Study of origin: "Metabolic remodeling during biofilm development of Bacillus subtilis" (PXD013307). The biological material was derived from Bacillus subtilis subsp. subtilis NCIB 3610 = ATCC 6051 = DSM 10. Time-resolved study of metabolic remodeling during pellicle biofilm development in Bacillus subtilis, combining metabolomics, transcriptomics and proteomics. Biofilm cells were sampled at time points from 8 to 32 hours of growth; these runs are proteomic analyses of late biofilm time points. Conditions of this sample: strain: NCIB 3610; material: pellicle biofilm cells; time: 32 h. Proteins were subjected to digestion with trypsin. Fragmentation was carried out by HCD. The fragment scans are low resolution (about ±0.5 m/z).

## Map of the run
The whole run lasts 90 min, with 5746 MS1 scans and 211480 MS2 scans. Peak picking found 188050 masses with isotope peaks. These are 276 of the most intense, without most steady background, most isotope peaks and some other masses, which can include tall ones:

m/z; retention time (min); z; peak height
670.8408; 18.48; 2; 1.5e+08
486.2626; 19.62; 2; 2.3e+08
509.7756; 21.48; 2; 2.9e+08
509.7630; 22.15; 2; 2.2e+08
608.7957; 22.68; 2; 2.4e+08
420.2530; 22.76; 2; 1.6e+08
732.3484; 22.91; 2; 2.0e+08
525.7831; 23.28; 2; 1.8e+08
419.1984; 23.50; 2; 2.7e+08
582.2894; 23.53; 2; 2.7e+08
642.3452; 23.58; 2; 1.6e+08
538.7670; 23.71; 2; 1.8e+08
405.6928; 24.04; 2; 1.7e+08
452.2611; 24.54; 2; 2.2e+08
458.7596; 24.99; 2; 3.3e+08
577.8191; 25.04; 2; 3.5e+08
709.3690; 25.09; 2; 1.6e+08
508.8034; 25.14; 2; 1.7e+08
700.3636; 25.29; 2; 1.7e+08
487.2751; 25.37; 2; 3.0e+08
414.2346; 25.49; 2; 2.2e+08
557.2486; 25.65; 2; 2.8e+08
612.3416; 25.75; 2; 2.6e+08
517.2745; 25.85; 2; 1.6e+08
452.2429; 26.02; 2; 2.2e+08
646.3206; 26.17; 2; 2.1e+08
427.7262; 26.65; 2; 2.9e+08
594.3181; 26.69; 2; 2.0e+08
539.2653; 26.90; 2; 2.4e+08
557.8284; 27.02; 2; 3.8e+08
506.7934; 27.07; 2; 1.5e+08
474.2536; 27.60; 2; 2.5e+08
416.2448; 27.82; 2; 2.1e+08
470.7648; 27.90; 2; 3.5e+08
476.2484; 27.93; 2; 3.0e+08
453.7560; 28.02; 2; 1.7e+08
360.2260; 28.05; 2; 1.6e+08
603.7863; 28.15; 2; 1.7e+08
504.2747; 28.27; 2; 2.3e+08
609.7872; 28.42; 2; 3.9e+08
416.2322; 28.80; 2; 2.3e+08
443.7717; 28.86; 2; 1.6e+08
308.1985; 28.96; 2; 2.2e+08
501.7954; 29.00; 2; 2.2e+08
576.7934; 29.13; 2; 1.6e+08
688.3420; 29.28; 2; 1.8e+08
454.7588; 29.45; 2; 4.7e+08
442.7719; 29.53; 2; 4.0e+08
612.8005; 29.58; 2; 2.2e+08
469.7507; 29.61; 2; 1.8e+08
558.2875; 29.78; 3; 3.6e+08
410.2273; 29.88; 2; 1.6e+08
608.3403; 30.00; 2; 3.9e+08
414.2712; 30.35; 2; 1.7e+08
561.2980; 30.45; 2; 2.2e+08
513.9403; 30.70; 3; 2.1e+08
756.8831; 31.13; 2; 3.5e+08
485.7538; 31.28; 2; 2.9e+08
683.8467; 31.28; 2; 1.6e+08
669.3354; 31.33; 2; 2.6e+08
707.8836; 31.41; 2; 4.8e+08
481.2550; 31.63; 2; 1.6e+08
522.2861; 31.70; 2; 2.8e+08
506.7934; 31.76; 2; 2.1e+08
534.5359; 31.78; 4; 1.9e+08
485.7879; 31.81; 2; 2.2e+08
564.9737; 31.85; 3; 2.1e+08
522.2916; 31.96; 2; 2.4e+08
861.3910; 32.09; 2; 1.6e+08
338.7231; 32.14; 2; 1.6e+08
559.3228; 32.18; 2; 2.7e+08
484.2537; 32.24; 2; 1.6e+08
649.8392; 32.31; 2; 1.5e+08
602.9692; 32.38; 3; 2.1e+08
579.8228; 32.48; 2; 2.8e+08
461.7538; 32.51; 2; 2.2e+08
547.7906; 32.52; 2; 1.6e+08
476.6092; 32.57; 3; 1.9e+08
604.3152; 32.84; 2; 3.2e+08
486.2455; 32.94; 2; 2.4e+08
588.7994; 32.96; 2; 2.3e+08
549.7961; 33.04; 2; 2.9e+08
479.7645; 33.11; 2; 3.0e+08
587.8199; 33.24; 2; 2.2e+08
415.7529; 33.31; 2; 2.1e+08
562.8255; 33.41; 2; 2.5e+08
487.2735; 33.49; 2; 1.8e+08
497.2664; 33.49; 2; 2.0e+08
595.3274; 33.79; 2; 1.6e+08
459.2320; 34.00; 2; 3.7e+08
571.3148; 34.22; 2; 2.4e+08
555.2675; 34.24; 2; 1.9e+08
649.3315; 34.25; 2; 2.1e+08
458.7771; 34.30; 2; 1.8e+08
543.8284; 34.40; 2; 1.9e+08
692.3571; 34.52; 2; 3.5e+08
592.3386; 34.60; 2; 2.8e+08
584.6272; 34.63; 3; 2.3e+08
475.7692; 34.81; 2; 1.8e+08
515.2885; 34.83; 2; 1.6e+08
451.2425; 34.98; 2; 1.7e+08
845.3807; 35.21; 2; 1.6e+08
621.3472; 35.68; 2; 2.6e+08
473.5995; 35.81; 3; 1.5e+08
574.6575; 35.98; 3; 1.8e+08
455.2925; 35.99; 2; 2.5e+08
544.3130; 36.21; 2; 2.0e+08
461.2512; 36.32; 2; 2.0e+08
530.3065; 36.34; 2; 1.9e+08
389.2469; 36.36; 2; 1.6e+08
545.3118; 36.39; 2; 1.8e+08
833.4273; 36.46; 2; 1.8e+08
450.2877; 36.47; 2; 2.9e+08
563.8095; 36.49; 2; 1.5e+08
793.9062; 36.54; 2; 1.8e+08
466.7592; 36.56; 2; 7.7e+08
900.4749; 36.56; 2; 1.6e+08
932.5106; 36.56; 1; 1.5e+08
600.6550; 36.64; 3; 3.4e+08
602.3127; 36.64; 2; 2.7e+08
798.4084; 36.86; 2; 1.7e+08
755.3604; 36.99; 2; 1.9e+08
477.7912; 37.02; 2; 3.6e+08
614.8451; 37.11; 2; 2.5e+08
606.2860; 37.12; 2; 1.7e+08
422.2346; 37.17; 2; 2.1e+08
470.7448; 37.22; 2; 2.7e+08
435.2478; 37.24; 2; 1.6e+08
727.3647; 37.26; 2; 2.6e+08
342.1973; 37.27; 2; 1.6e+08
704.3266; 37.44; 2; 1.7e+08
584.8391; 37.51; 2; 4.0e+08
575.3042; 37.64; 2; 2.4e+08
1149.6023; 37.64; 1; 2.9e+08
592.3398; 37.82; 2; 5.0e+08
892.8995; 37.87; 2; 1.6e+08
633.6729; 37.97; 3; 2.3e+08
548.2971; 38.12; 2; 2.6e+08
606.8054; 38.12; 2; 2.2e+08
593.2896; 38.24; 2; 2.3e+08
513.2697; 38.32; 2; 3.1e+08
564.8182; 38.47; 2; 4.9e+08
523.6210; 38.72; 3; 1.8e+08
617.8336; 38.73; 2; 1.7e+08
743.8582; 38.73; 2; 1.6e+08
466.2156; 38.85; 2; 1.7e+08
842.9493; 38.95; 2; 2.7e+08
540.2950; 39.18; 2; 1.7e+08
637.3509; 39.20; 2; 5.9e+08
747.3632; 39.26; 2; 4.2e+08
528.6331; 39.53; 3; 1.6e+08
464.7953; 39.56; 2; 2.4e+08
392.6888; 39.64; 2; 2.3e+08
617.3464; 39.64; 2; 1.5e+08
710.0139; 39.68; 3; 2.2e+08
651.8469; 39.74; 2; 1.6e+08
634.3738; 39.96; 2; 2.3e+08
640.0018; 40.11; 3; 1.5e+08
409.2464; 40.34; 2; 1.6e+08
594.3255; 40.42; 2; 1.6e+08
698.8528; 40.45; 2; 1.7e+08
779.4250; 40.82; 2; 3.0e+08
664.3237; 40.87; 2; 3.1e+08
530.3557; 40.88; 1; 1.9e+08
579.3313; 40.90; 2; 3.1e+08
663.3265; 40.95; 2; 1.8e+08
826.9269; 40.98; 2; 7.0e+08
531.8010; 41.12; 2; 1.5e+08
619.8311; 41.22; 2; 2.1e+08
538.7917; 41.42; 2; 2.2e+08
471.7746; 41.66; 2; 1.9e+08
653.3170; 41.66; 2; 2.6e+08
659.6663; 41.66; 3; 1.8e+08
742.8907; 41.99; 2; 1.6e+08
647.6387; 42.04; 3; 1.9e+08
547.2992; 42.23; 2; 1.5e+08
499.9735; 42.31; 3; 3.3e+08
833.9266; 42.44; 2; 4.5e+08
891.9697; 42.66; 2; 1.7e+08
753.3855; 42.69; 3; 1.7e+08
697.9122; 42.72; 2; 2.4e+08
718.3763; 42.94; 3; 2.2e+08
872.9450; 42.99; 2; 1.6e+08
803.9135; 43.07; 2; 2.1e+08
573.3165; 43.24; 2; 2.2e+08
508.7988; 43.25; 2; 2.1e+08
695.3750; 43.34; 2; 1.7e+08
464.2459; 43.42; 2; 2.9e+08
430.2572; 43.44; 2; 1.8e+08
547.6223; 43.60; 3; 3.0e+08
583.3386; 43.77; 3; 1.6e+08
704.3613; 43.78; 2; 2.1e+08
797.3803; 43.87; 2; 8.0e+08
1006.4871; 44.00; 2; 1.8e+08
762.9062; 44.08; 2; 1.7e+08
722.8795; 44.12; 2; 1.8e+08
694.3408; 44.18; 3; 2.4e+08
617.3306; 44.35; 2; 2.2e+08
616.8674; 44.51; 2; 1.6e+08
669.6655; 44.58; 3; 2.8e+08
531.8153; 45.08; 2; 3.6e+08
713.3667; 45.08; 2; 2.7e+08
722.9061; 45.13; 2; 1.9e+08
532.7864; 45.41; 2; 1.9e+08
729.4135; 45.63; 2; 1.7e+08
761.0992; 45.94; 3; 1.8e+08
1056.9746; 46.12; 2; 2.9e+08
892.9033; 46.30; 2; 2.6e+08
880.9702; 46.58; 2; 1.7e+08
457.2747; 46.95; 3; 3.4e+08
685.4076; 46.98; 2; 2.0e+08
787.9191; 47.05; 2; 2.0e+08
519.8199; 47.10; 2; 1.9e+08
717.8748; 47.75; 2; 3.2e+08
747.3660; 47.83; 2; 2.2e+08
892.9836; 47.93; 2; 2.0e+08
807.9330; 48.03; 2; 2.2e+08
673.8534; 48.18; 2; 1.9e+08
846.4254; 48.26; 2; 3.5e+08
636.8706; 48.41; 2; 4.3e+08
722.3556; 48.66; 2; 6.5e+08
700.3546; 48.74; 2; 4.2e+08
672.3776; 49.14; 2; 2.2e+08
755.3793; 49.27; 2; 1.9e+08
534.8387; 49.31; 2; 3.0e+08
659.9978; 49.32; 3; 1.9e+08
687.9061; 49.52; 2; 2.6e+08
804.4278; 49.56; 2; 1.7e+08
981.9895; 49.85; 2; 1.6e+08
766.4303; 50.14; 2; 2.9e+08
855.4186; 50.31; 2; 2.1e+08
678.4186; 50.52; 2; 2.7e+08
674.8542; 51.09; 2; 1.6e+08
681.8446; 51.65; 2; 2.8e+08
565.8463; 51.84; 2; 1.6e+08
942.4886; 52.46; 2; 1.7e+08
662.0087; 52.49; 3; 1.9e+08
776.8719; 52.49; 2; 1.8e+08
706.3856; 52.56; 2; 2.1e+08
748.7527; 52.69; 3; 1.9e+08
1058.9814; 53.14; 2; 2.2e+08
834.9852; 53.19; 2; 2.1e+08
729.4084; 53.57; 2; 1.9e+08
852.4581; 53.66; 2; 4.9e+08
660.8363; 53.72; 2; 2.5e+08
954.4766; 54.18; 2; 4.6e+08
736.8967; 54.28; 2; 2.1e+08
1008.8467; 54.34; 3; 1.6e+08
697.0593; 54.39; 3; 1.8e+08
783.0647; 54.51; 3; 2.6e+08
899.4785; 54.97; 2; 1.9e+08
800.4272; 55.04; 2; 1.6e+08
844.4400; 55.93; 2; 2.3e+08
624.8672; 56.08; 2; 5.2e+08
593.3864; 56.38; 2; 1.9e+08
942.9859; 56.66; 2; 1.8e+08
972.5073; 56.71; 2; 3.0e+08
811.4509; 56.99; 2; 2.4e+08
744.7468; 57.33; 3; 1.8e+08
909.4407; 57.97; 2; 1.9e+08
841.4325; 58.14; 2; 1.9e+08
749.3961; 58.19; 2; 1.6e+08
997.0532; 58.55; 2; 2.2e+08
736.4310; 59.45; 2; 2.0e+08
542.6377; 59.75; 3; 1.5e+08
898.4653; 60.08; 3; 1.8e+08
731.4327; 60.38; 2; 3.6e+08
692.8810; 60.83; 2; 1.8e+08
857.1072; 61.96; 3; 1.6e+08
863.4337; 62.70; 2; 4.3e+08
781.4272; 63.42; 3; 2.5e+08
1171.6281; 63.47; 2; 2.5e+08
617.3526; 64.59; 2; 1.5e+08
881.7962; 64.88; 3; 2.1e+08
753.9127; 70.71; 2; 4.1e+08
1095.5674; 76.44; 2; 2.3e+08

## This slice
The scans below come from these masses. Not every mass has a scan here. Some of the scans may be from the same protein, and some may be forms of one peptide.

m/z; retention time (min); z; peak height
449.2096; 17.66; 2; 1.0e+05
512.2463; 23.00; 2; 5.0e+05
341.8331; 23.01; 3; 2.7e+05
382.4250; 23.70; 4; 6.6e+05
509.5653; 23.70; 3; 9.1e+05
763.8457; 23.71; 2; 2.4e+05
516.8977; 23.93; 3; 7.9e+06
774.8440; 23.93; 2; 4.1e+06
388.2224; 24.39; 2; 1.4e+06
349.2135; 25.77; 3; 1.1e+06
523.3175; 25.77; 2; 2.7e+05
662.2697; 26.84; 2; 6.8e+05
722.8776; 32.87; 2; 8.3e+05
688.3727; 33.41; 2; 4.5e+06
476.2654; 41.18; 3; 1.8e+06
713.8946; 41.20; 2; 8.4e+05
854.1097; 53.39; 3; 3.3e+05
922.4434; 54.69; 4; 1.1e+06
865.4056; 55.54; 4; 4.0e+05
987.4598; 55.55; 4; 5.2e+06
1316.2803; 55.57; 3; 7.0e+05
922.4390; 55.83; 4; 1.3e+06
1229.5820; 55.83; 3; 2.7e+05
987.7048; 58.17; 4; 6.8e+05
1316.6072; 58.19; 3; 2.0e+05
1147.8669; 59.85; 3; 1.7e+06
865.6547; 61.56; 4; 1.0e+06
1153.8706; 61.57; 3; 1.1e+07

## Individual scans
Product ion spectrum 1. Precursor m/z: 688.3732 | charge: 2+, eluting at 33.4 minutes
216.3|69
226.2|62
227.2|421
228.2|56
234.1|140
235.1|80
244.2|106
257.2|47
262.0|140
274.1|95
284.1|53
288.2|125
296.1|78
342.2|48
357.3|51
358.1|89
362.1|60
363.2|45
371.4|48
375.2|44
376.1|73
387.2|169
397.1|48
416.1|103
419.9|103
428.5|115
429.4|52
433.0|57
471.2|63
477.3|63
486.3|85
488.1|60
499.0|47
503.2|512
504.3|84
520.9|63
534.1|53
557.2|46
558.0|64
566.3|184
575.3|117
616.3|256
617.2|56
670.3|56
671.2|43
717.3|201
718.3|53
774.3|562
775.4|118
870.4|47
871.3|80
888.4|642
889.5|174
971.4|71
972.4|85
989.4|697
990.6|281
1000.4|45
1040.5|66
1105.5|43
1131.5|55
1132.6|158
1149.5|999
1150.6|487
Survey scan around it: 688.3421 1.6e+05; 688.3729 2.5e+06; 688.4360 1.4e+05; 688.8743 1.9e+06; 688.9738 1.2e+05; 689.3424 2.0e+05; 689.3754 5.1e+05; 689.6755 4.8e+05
Plausible peptides:
1) IIC(+57.02)TNGTISQLR (firm)
From: Uncharacterized protein YusF (yusF, O32172)
Peaks accounted for:
1149.5  y10
989.4  y9
888.4  y8
774.3  y7
503.2  y4
1150.6  y10 isotope
227.2  b2
990.6  y9 isotope
616.3  y5
717.3  y6
566.3  y10-H2O^2
889.5  y8 isotope
387.2  b3
288.2  y2
775.4  y7 isotope
575.3  y10^2
416.1  y3
972.4  y9-NH3
486.3  y9-H2O^2
504.3  y4 isotope
871.3  y8-NH3
971.4  y9-H2O
471.2  b4-NH3
488.1  b4
617.2  y5 isotope
1131.5  y10-H2O
718.3  y6 isotope
870.4  y8-H2O

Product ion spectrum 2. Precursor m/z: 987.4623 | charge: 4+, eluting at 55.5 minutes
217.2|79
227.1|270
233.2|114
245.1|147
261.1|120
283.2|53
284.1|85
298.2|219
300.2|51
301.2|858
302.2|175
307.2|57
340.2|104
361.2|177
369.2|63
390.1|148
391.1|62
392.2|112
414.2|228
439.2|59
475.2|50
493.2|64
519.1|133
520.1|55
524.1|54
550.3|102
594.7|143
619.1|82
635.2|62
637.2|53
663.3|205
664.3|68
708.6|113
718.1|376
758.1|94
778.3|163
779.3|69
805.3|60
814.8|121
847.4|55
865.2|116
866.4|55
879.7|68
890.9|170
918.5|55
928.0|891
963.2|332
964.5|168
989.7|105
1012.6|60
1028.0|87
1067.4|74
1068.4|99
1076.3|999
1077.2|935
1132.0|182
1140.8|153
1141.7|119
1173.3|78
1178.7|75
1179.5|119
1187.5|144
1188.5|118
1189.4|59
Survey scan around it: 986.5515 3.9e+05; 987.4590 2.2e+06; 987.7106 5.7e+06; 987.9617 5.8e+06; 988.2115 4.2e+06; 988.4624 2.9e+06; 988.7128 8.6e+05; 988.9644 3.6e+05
Plausible peptides:
1) NGEIPFFTGIDSPYEEPEAPELVLDSGQHDREAC(+57.02)K (firm)
From: Probable adenylyl-sulfate kinase (cysC, O34577)
Peaks accounted for:
1076.3  y19^2
301.2  b3
718.1  y19^3
963.2  y17^2
414.2  b4
663.3  y5
1132.0  y20-NH3^2 or y20-H2O^2
361.2  y3-NH3
778.3  y6
1140.8  y20^2
1187.5  y10
1188.5  y10 isotope
758.1  y13^2
284.1  b3-NH3
779.3  y6 isotope
664.3  y5 isotope
493.2  b5-H2O
805.3  b7
307.2  y2

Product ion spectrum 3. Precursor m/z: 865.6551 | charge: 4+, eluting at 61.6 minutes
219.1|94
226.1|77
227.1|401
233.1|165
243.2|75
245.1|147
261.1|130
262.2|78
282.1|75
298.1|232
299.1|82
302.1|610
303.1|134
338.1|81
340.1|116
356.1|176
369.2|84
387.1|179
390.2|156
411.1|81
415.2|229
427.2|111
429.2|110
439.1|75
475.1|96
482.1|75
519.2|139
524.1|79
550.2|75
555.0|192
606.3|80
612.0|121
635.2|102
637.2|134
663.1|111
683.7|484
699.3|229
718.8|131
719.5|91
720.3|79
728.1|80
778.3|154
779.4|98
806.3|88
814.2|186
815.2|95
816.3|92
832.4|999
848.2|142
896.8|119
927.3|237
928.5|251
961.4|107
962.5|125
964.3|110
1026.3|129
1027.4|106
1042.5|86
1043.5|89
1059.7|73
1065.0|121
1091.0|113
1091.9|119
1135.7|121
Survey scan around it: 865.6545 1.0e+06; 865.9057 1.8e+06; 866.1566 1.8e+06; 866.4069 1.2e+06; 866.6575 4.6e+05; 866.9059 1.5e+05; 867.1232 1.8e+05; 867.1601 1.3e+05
Plausible peptides:
1) N(+0.98)GEIPFFTGIDSPYEEPEAPELVLDSGQHDR (good)
From: Probable adenylyl-sulfate kinase (cysC, O34577)
Peaks accounted for:
832.4  y15^2
302.1  b3
683.7  y12^2
927.3  y8
415.2  b4
699.3  y6
555.0  y4 or y15^3
814.2  y7
718.8  y13^2
1026.3  y9
612.0  y5
896.8  y16^2
1091.0  y19^2
427.2  y3
964.3  b9
1027.4  y9 isotope
815.2  y7 isotope
806.3  b7
1042.5  y18^2

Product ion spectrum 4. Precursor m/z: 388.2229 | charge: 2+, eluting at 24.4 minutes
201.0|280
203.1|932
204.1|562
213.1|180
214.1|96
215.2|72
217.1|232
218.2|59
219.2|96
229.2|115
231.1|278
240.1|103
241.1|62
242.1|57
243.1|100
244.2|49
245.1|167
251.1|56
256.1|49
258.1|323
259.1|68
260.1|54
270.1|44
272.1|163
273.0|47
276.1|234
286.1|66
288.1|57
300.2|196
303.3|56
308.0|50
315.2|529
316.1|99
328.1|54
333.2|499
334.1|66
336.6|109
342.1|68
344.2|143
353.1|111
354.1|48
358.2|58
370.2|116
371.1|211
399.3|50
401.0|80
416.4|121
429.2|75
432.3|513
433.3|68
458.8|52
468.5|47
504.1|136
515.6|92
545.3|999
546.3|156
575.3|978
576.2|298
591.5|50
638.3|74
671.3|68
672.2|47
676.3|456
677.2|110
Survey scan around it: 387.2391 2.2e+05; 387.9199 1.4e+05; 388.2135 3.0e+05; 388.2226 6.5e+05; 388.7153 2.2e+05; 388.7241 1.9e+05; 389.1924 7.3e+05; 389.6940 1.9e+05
Plausible peptides:
1) VMIVEGK (fair)
From: Uncharacterized protein YusF (yusF, O32172), if the peptide is right
Peaks accounted for:
545.3  y5
203.1  a2
315.2  y3-H2O
432.3  y4
333.2  y3
676.3  y6
231.1  b2
213.1  b2-H2O
546.3  y5 isotope
344.2  b3
677.2  y6 isotope
433.3  y4 isotope

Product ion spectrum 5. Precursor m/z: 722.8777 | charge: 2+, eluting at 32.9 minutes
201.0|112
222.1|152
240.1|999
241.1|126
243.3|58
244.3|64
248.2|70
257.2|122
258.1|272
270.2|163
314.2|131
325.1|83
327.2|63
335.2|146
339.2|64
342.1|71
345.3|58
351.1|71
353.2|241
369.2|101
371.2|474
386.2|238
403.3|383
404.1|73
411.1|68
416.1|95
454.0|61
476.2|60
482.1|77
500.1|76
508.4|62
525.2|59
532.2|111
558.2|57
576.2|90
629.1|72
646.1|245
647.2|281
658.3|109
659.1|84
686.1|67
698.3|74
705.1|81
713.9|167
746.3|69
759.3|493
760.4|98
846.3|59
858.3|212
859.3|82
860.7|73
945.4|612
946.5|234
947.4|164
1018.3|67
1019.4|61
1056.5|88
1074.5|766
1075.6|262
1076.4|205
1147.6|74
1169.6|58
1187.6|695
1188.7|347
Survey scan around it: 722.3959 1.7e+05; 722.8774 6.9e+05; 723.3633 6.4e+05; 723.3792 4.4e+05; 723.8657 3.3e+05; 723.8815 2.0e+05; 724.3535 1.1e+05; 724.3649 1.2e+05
Plausible peptides:
1) EKIESVLNEPMR (firm)
From: Uncharacterized protein YusF (yusF, O32172)
Peaks accounted for:
240.1  b2-H2O
1074.5  y9
1187.6  y10
945.4  y8
759.3  y6
371.2  b3
403.3  y3
1188.7  y10 isotope
258.1  b2
1075.6  y9 isotope
646.1  y5
353.2  b3-H2O
386.2  y3-NH3
946.5  y8 isotope
858.3  y7
713.9  prec-H2O^2
532.2  y4
760.4  y6 isotope
1056.5  y9-H2O
859.3  y7 isotope
482.1  b4-H2O
500.1  b4
404.1  y3 isotope
1169.6  y10-H2O

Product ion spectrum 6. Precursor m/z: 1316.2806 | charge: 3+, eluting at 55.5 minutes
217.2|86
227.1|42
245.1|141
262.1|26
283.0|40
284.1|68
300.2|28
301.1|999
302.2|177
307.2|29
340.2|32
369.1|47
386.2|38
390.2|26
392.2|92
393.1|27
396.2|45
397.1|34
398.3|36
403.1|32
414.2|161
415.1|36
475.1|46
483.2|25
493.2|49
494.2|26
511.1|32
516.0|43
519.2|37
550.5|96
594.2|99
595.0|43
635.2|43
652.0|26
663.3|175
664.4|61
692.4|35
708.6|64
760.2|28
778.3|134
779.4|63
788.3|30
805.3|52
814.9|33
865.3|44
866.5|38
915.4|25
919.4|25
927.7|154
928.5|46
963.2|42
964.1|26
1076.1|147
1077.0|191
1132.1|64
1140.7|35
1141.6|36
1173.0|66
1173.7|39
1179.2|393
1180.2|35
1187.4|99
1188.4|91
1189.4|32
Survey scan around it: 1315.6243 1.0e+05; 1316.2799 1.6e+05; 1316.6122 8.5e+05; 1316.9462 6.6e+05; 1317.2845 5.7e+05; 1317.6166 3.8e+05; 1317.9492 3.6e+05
Same neutral mass as scan 2, at another charge and at about the same time. The peaks in common include scan 2's b3, b4, b7, y2, y5, y6, y10 and y19^2.
Plausible peptides:
1) NGEIPFFTGIDSPYEEPEAPELVLDSGQHDREAC(+57.02)K (firm)
From: Probable adenylyl-sulfate kinase (cysC, O34577)
Peaks accounted for:
301.1  b3
663.3  y5
414.2  b4
927.7  y16^2
1076.1  y19^2
778.3  y6
1187.4  y10
594.2  y10^2
1188.4  y10 isotope
284.1  b3-NH3
779.4  y6 isotope
664.4  y5 isotope
805.3  b7
493.2  b5-H2O
396.2  b4-H2O
283.0  b3-H2O
415.1  b4 isotope
511.1  b5
788.3  b7-NH3
307.2  y2
915.4  y7
483.2  a5

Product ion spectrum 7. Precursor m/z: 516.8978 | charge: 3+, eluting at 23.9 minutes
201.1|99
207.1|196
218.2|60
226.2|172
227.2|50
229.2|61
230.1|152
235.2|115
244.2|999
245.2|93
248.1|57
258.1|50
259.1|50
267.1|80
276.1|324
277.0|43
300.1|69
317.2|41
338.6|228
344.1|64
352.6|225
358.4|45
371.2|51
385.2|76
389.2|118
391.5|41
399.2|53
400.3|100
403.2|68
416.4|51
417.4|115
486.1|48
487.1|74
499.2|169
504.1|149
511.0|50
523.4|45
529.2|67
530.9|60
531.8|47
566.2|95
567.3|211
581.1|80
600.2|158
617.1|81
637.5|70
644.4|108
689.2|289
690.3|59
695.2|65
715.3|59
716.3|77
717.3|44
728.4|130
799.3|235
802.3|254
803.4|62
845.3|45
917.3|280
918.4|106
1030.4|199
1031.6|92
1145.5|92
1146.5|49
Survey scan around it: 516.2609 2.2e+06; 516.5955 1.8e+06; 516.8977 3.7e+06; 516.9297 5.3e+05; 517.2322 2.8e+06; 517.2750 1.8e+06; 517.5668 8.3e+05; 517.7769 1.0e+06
Plausible peptides:
1) C(+57.02)DLDIC(+57.02)EQRDPK (firm)
From: Probable adenylyl-sulfate kinase (cysC, O34577)
Peaks accounted for:
244.2  y2
276.1  b2
226.2  y2-H2O
504.1  b4
389.2  b3 or b6^2
644.4  b10-H2O^2
617.1  b5
581.1  y9^2
637.5  y10^2
695.2  y11^2
248.1  a2
371.2  b3-H2O
511.0  prec-H2O^3
486.1  b4-H2O
523.4  y8^2

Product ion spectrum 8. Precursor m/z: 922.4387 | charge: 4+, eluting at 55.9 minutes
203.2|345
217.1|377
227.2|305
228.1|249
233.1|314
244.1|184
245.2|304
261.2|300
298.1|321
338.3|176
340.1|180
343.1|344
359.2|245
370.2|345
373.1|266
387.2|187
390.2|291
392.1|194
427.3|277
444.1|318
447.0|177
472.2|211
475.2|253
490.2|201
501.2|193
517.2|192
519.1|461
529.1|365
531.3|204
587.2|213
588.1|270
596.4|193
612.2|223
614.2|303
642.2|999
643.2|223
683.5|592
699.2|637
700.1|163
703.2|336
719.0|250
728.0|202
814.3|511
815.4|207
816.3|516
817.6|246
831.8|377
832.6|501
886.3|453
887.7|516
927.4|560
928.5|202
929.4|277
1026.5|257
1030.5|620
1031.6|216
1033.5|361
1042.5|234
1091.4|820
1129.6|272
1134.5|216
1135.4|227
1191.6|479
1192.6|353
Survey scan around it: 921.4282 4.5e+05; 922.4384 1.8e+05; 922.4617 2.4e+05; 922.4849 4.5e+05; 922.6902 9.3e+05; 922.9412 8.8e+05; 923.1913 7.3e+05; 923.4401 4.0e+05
Against scan 3, the neutral mass is about 227.13 Da heavier. Shared peaks include that scan's y6, y7, y8, y9, y12^2, y13^2, y18^2 and y19^2. Moved by the same mass: that scan's b3 to 529.1 (b5 here), b4 to 642.2 (b6 here), b7 to 1033.5 (b9 here), b9 to 1191.6 (b11 here).
Plausible peptides:
1) ARN(+0.98)GEIPFFTGIDSPYEEPEAPELVLDSGQHDR (good)
From: Probable adenylyl-sulfate kinase (cysC, O34577)
Peaks accounted for:
642.2  b6
1091.4  y19^2
699.2  y6
683.5  y12^2
927.4  y8
814.3  y7
1191.6  b11
886.3  b8
831.8  y15^2
529.1  b5
1033.5  b9
1192.6  b11 isotope
370.2  b7^2
343.1  b3
427.3  y3
1026.5  y9
719.0  y13^2
1042.5  y18^2
643.2  b6 isotope
612.2  y5
1134.5  b10 or y20^2
815.4  y7 isotope
728.0  y19^3
928.5  y8 isotope
501.2  a5
596.4  b11^2
517.2  b9^2
700.1  y6 isotope

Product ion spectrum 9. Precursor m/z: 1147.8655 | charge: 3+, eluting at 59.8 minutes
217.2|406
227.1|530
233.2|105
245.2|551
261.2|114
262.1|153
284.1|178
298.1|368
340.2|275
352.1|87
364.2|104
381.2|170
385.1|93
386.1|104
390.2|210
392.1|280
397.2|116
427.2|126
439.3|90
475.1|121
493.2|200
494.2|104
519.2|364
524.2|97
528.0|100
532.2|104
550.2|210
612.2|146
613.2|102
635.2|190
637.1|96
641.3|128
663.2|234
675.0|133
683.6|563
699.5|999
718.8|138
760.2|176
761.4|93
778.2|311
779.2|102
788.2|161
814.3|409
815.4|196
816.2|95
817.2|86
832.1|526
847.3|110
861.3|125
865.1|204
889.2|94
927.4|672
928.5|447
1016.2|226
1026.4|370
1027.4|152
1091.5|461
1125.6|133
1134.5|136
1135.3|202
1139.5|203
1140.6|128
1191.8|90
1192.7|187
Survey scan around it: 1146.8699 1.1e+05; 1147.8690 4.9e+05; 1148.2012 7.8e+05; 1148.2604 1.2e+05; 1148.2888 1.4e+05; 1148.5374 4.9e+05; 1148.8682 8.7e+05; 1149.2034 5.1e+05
Against scan 3, the neutral mass is about 18.02 Da lighter. Shared peaks include that scan's y3, y5, y7, y8, y9, y12^2, y13^2 and y15^2. Moved by the same mass: that scan's b3 to 284.1, b4 to 397.2, b7 to 788.2.
Plausible peptides:
1) N(-17.03)GEIPFFTGIDSPYEEPEAPELVLDSGQHDR (fair)
From: Probable adenylyl-sulfate kinase (cysC, O34577), if the peptide is right
Peaks accounted for:
927.4  y8
683.6  y12^2
832.1  y15^2
1091.5  y19^2
928.5  y8 isotope
814.3  y7
1026.4  y9
1139.5  y10
815.4  y7 isotope
284.1  b3
788.2  b7
1027.4  y9 isotope
612.2  y5
718.8  y13^2
1134.5  y20^2
1125.6  y20-H2O^2
641.3  b6
1140.6  y10 isotope
427.2  y3
397.2  b4
889.2  b8
1191.8  y21^2

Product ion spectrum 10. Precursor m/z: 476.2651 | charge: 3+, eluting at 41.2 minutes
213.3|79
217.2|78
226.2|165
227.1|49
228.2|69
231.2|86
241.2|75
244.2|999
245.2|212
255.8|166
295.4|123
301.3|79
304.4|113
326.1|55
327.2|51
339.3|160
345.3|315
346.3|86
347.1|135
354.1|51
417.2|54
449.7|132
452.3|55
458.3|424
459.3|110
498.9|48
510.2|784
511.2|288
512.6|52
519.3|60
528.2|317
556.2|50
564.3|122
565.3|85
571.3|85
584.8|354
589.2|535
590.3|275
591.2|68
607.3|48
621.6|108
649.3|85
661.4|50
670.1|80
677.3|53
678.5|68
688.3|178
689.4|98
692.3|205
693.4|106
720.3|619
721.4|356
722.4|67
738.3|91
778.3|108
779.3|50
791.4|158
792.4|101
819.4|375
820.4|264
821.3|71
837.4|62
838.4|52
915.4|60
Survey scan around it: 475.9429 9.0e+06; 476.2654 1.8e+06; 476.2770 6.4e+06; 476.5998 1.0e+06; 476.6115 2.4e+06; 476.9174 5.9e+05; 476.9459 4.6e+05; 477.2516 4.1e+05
Plausible peptides:
1) ANLNVHTIFLER (good)
From: Uncharacterized protein YusF (yusF, O32172)
Peaks accounted for:
458.3  y7^2
339.3  y5^2 or y8^3
564.3  y4
621.6  y10^2
778.3  y6
649.3  b6
678.5  y11^2
915.4  y7
417.2  y3
677.3  y5
779.3  y6 isotope

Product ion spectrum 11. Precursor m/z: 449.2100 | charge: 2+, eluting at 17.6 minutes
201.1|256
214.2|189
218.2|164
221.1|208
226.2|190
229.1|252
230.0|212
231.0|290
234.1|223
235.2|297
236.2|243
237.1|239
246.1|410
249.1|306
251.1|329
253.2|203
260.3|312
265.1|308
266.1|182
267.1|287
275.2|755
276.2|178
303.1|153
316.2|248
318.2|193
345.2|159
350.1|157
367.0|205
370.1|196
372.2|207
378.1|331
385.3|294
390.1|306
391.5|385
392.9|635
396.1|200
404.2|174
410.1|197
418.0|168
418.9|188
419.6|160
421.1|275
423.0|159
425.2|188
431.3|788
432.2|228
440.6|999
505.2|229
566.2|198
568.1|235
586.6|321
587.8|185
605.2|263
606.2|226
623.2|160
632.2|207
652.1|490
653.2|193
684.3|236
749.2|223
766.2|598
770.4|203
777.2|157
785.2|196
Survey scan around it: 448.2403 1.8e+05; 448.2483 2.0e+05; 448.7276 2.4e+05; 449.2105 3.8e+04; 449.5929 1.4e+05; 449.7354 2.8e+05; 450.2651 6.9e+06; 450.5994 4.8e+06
Plausible peptides:
1) MNFDDKK (good)
From: Uncharacterized protein (zpbT, S5DW27)
Peaks accounted for:
275.2  y2
392.9  b3
766.2  y6
652.1  y5
246.1  b2
390.1  y3
505.2  y4
253.2  y4^2
653.2  y5 isotope
623.2  b5

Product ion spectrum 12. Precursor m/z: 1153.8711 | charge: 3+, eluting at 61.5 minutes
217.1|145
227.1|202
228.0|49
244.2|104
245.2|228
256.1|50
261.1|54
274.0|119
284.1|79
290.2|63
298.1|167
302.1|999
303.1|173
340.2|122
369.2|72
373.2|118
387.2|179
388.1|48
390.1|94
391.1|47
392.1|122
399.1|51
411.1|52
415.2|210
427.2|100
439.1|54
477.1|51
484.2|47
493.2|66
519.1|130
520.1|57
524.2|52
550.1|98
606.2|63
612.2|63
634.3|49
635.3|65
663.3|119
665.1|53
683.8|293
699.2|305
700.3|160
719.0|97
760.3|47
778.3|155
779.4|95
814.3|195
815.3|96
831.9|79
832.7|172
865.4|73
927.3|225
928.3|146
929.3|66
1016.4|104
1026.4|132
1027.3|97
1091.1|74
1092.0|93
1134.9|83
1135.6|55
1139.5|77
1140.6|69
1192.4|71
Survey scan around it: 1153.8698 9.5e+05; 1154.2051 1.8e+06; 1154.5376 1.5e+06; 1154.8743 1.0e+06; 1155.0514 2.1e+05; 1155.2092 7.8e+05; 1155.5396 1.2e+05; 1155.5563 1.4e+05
Same neutral mass as scan 3, in a different charge state and at about the same time. The peaks in common include scan 3's y3, y5, y6, y7, y8, y9, y13^2 and y15^2.
Plausible peptides:
1) N(+0.98)GEIPFFTGIDSPYEEPEAPELVLDSGQHDR (good)
From: Probable adenylyl-sulfate kinase (cysC, O34577)
Peaks accounted for:
302.1  b3
699.2  y6
927.3  y8
415.2  b4
814.3  y7
832.7  y22^3
700.3  y6 isotope
778.3  a7
928.3  y8 isotope
1026.4  y9
274.0  a3
427.2  y3
1027.3  y9 isotope
719.0  y13^2
815.3  y7 isotope
1134.9  y20^2
284.1  b3-H2O
831.9  y15^2
1139.5  y10
1192.4  b11
1140.6  y10 isotope
612.2  y5
290.2  y2
484.2  a5

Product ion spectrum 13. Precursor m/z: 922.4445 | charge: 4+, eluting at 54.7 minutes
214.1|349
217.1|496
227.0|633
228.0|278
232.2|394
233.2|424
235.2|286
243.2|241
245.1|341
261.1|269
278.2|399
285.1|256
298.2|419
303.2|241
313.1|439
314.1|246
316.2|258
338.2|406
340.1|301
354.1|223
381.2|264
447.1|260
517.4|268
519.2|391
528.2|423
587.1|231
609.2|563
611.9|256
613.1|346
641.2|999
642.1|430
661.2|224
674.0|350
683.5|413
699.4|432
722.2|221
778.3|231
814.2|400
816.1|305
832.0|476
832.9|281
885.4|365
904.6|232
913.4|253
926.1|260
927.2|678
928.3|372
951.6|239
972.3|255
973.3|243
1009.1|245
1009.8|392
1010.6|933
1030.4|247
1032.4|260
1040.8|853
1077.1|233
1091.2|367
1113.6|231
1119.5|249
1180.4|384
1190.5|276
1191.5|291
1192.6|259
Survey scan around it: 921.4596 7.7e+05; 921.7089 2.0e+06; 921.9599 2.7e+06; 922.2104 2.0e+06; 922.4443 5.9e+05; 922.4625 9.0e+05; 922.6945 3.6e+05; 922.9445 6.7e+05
Plausible peptides:
1) ARNGEIPFFTGIDSPYEEPEAPELVLDSGQHDR as its M+1 isotope (good)
From: Probable adenylyl-sulfate kinase (cysC, O34577)
Peaks accounted for:
641.2  b6 or y17^3
927.2  y8
832.0  y15^2
699.4  y6
528.2  b5
814.2  y7
278.2  y4^2
928.3  y8 isotope
1091.2  y19^2
885.4  b8
214.1  y3^2
1190.5  b11
381.2  b4-H2O
1032.4  b9
611.9  y5

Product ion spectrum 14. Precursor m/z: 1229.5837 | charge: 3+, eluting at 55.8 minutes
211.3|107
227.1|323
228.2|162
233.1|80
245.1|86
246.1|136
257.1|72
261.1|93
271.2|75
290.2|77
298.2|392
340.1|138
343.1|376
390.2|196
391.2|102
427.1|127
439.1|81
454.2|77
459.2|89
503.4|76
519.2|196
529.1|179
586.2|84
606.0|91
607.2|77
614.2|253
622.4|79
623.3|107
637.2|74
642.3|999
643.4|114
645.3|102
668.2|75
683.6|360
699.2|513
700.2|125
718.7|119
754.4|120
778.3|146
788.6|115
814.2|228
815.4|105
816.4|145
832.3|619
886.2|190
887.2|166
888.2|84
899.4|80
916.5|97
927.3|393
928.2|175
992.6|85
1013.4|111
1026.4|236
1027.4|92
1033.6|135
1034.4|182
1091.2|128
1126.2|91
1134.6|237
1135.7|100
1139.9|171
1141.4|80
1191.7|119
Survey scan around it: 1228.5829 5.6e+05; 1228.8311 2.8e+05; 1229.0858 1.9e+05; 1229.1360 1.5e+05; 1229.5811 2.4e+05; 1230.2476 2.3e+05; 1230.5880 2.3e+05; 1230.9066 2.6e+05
Same neutral mass as scan 8, at another charge and at about the same time. Shared peaks include that scan's b8, y3, y6, y7, y8, y9, y12^2 and y19^2.
Plausible peptides:
1) ARN(+0.98)GEIPFFTGIDSPYEEPEAPELVLDSGQHDR (firm)
From: Probable adenylyl-sulfate kinase (cysC, O34577)
Peaks accounted for:
642.3  b6
699.2  y6
927.3  y8
343.1  b3
683.6  y12^2
614.2  a6
1134.6  b10 or y20^2
1026.4  y9
814.2  y7
886.2  b8
529.1  b5
928.2  y8 isotope
1033.6  b9 or y18-H2O^2
1091.2  y19^2
427.1  y3
700.2  y6 isotope
1191.7  b11 or y21^2
643.4  b6 isotope
1013.4  b18^2
815.4  y7 isotope
1027.4  y9 isotope
1126.2  b20^2
290.2  y2

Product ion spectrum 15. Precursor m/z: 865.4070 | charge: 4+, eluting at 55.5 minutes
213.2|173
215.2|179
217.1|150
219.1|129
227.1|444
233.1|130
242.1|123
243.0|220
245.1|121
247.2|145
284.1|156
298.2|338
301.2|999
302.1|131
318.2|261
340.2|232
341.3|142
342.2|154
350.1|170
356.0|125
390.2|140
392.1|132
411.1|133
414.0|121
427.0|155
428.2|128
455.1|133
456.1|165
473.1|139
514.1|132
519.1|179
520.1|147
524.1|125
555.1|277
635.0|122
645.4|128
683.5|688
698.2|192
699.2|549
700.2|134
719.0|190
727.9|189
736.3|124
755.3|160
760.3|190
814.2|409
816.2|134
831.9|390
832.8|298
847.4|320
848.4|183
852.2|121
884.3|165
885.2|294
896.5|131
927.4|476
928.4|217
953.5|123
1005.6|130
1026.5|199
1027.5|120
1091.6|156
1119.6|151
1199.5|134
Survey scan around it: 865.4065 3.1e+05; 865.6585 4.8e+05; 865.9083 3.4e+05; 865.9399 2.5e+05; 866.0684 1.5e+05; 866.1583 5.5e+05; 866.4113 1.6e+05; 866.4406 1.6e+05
Compared with scan 3, the neutral mass is about 0.99 Da lighter. Recurring here: that scan's y3, y6, y7, y8, y9, y12^2, y13^2 and y16^2.
Plausible peptides:
1) NGEIPFFTGIDSPYEEPEAPELVLDSGQHDR (firm)
From: Probable adenylyl-sulfate kinase (cysC, O34577)
Peaks accounted for:
301.2  b3
683.5  y12^2
699.2  y6
927.4  y8
814.2  y7
831.9  y15^2
555.1  y4 or y15^3
928.4  y8 isotope
1026.5  y9
719.0  y13^2
727.9  y19^3
350.1  y6^2
284.1  b3-NH3
427.0  y3
700.2  y6 isotope
896.5  y16^2
414.0  b4
1027.5  y9 isotope

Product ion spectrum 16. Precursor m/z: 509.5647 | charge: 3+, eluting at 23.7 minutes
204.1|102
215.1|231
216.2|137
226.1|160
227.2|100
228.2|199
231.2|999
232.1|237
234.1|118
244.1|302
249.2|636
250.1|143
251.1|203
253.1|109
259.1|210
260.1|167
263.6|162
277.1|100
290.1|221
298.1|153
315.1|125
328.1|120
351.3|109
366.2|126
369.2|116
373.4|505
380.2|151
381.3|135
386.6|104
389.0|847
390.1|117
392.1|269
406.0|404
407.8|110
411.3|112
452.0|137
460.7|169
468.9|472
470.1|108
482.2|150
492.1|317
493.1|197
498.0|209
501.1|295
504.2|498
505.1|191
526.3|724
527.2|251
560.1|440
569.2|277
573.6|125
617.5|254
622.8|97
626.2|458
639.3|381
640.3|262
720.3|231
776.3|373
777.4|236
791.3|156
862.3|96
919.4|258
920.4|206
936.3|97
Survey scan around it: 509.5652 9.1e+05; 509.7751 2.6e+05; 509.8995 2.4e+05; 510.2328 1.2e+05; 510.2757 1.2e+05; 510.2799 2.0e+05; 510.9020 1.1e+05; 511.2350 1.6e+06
Plausible peptides:
1) EFNEAC(+57.02)HLHVDR (firm)
From: Uncharacterized protein YusF (yusF, O32172)
Peaks accounted for:
389.0  y3
526.3  y4
249.2  a2
504.2  y8^2
468.9  y7^2
626.2  y10^2
639.3  y5
776.3  y6
492.1  b8-H2O^2 or a4
501.1  b8^2
527.2  y4 isotope
777.4  y6 isotope
290.1  y2
259.1  b2-H2O
390.1  y3 isotope
277.1  b2
936.3  y7

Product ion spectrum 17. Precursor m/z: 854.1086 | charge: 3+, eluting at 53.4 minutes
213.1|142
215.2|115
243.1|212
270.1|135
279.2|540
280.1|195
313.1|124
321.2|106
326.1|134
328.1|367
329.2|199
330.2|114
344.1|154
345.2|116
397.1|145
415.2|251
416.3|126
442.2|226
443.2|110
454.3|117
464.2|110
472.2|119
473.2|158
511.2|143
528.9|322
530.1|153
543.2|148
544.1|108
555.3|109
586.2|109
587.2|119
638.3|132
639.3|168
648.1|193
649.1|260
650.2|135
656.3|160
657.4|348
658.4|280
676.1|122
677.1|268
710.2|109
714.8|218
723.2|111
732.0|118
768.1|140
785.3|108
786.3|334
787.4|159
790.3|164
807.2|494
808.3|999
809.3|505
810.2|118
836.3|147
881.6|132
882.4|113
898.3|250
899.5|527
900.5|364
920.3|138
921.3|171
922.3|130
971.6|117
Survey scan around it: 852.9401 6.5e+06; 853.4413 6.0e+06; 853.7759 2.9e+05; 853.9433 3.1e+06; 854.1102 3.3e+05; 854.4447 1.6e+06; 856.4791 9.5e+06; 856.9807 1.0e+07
Plausible peptides: no confident match

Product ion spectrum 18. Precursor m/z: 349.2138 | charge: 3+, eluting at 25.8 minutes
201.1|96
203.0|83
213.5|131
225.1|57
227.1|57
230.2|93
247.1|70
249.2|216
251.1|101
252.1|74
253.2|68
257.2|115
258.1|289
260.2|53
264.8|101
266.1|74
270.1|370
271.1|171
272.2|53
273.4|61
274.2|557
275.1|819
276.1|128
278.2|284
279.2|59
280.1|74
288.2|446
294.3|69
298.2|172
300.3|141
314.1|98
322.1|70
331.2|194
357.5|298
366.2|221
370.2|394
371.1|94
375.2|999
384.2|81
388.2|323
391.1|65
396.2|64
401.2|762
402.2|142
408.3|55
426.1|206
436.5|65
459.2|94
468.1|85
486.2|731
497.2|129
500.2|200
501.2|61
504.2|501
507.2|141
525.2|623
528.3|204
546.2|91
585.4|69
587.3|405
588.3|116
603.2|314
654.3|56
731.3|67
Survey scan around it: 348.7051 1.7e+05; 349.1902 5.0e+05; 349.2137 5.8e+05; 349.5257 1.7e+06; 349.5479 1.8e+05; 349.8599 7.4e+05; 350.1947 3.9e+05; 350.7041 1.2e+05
Plausible peptides:
1) HHIASVLLR (firm)
From: Uncharacterized protein YusF (yusF, O32172)
Peaks accounted for:
275.1  b2
401.2  y3
288.2  y2
587.3  y5
370.2  b3-H2O
270.1  y2-H2O
388.2  b3
528.3  b5-H2O
500.2  y4
402.2  y3 isotope
588.3  y5 isotope
264.8  b5-H2O^2
201.1  y3^2
371.1  b3-H2O isotope
459.2  b4
230.2  b4^2
546.2  b5
247.1  a2
294.3  y5^2
501.2  y4 isotope

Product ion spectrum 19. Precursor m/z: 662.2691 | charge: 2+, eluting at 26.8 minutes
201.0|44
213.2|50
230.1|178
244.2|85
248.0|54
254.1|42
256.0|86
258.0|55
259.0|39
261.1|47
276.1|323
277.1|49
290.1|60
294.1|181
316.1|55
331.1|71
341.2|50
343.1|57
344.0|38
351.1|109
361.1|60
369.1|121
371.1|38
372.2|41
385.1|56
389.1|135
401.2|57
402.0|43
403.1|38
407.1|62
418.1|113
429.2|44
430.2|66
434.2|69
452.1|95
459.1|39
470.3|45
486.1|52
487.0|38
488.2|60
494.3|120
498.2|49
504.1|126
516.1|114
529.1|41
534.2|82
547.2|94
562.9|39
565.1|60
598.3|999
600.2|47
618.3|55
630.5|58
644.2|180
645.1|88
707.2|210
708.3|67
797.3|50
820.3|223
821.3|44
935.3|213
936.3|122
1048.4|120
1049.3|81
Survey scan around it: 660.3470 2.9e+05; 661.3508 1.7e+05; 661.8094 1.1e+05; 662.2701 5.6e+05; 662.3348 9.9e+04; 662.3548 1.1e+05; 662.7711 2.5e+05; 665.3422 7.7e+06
Plausible peptides:
1) C(+57.02)DLDIC(+57.02)EQRD (firm)
From: Probable adenylyl-sulfate kinase (cysC, O34577)
Peaks accounted for:
276.1  b2
820.3  y6
935.3  y7
707.2  y5
389.1  b3
504.1  b4
936.3  y7 isotope
1048.4  y8
418.1  y3
547.2  y4
1049.3  y8 isotope
708.3  y5 isotope
361.1  a3
290.1  y2
401.2  y3-NH3
258.0  b2-H2O
248.0  a2
486.1  b4-H2O
821.3  y6 isotope
529.1  y4-H2O
371.1  b3-H2O

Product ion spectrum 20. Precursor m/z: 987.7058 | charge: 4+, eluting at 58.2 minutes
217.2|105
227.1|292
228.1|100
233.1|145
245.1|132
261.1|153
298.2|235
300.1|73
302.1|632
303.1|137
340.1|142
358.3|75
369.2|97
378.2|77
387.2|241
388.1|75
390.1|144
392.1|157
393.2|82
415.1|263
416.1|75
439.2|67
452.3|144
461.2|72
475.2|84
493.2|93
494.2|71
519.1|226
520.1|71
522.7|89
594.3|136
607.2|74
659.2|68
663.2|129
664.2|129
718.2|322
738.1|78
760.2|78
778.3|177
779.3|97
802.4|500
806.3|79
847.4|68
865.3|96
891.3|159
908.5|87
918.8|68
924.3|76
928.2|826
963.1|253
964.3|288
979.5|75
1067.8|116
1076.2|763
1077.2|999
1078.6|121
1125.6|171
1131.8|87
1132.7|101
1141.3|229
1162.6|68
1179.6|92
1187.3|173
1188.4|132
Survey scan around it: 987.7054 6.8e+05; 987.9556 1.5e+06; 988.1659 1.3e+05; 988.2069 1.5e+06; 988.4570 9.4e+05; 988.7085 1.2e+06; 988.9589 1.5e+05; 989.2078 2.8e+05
Against scan 2, this peptide measures about 0.97 Da heavier. The peaks in common include that scan's y5, y6, y10, y17^2 and y19^2.
Plausible peptides:
1) N(+0.98)GEIPFFTGIDSPYEEPEAPELVLDSGQHDREAC(+57.02)K (good)
From: Probable adenylyl-sulfate kinase (cysC, O34577)
Peaks accounted for:
1077.2  b10
1076.2  y19^2
302.1  b3
964.3  b9
415.1  b4
963.1  y17^2
778.3  y6
1187.3  y10
594.3  y10^2
1188.4  y10 isotope
663.2  y5
779.3  y6 isotope
806.3  b7
760.2  y6-H2O
378.2  y3
416.1  b4 isotope
659.2  b6

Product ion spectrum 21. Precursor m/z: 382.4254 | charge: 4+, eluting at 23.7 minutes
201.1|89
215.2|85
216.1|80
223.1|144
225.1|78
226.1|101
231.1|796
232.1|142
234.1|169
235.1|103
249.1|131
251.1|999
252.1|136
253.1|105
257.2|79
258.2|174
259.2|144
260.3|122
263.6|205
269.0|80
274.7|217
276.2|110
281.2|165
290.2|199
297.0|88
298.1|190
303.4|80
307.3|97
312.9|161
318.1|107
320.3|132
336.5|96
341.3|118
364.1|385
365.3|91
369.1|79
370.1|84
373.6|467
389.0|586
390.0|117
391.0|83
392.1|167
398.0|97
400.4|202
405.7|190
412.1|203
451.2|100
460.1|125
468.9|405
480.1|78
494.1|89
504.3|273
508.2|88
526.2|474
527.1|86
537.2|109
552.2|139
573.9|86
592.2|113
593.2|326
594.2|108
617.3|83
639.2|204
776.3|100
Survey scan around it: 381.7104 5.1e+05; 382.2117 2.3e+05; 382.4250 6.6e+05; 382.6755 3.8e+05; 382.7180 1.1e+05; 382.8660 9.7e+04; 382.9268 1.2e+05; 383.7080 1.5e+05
The same neutral mass as scan 16, in a different charge state and at about the same time. Shared peaks include scan 16's y3, y4, y5, y6, y7^2 and y8^2.
Plausible peptides:
1) EFNEAC(+57.02)HLHVDR (firm)
From: Uncharacterized protein YusF (yusF, O32172)
Peaks accounted for:
389.0  y3
526.2  y4
468.9  y7^2
504.3  y8^2
639.2  y5
249.1  a2
390.0  y3 isotope
776.3  y6
527.1  y4 isotope

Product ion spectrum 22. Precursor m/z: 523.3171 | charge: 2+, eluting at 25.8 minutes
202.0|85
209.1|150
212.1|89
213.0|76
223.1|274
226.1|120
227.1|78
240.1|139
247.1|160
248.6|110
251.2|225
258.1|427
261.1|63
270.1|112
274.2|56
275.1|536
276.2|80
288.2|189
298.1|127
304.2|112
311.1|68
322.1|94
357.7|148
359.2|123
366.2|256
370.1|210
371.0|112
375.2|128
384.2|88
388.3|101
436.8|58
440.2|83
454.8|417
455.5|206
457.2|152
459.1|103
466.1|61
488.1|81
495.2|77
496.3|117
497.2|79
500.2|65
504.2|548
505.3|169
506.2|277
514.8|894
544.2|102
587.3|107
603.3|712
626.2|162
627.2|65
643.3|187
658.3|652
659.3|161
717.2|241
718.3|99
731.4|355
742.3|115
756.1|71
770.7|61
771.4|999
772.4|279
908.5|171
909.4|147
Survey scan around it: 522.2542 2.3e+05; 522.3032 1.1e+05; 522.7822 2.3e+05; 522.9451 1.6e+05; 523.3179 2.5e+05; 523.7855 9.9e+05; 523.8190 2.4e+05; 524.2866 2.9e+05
Same neutral mass as scan 18, in a different charge state and at about the same time. Shared peaks include scan 18's b2, b3, b4, y2, y4 and y5.
Plausible peptides:
1) HHIASVLLR (firm)
From: Uncharacterized protein YusF (yusF, O32172)
Peaks accounted for:
771.4  y7
514.8  prec-H2O^2
658.3  y6
275.1  b2
454.8  y8^2
772.4  y7 isotope
370.1  b3-H2O
288.2  y2
908.5  y8
659.3  y6 isotope
247.1  a2
270.1  y2-H2O
587.3  y5
459.1  b4
388.3  b3
384.2  y3-NH3
500.2  y4

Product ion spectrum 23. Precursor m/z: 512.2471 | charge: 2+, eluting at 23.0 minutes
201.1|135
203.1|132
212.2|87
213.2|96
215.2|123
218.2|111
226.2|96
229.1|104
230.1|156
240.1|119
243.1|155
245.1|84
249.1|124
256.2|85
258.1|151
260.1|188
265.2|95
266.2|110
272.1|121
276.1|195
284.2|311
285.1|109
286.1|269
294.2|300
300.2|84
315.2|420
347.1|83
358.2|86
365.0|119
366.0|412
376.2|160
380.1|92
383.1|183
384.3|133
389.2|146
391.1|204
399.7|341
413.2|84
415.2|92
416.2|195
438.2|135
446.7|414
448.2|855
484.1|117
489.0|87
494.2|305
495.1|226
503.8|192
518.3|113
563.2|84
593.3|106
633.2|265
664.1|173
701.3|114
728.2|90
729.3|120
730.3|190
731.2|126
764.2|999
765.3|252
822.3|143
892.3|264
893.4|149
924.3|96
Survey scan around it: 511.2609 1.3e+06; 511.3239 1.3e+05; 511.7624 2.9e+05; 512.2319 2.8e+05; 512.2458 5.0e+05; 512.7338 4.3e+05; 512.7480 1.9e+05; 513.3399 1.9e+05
Plausible peptides:
1) MKMDELEK (firm)
From: Uncharacterized protein YusF (yusF, O32172)
Peaks accounted for:
764.2  y6
446.7  y7^2
633.2  y5
892.3  y7
765.3  y6 isotope
391.1  b3
276.1  y2
730.3  b6-H2O
260.1  b2
243.1  b2-NH3
258.1  y2-H2O
893.4  y7 isotope
389.2  y3
518.3  y4

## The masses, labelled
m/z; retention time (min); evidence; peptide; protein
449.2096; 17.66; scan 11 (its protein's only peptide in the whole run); MNFDDKK; zpbT (rests on one peptide)
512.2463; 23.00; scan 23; MKMDELEK; yusF
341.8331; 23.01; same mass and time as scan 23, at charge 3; MKMDELEK; yusF
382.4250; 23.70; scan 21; EFNEAC(+57.02)HLHVDR; yusF
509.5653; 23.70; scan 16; EFNEAC(+57.02)HLHVDR; yusF
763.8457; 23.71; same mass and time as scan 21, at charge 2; EFNEAC(+57.02)HLHVDR; yusF
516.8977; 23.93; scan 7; C(+57.02)DLDIC(+57.02)EQRDPK; cysC
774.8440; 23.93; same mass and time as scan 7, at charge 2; C(+57.02)DLDIC(+57.02)EQRDPK; cysC
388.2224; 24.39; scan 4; VMIVEGK (uncertain); yusF, if the peptide is right
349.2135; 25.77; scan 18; HHIASVLLR; yusF
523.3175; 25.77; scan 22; HHIASVLLR; yusF
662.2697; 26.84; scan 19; C(+57.02)DLDIC(+57.02)EQRD; cysC
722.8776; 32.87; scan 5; EKIESVLNEPMR; yusF
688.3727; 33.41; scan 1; IIC(+57.02)TNGTISQLR; yusF
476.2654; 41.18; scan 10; ANLNVHTIFLER; yusF
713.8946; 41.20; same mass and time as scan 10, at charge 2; ANLNVHTIFLER; yusF
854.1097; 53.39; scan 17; unknown; -
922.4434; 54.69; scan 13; ARNGEIPFFTGIDSPYEEPEAPELVLDSGQHDR as its M+1 isotope; cysC
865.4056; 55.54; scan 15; NGEIPFFTGIDSPYEEPEAPELVLDSGQHDR; cysC
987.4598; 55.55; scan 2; NGEIPFFTGIDSPYEEPEAPELVLDSGQHDREAC(+57.02)K; cysC
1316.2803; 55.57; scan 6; NGEIPFFTGIDSPYEEPEAPELVLDSGQHDREAC(+57.02)K; cysC
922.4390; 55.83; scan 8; ARN(+0.98)GEIPFFTGIDSPYEEPEAPELVLDSGQHDR; cysC
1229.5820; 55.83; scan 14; ARN(+0.98)GEIPFFTGIDSPYEEPEAPELVLDSGQHDR; cysC
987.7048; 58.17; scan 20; N(+0.98)GEIPFFTGIDSPYEEPEAPELVLDSGQHDREAC(+57.02)K; cysC
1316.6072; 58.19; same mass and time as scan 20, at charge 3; N(+0.98)GEIPFFTGIDSPYEEPEAPELVLDSGQHDREAC(+57.02)K; cysC
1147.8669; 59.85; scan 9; N(-17.03)GEIPFFTGIDSPYEEPEAPELVLDSGQHDR (uncertain); cysC, if the peptide is right
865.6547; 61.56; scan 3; N(+0.98)GEIPFFTGIDSPYEEPEAPELVLDSGQHDR; cysC
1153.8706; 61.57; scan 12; N(+0.98)GEIPFFTGIDSPYEEPEAPELVLDSGQHDR; cysC

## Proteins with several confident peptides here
- Scans 1, 5, 10, 16, 18, 21, 22 and 23: 6 peptides of Uncharacterized protein YusF (yusF, O32172). These scans cover residues 25-32, 43-66, 99-110 and 121-141 of its 146 residues. Scan 4 may belong here too.
- Scans 2, 3, 6, 7, 8, 12, 13, 14, 15, 19 and 20: 5 peptides of Probable adenylyl-sulfate kinase (cysC, O34577). These scans cover residues 132-143 and 149-185 of its 197 residues. Scan 9 may belong here too.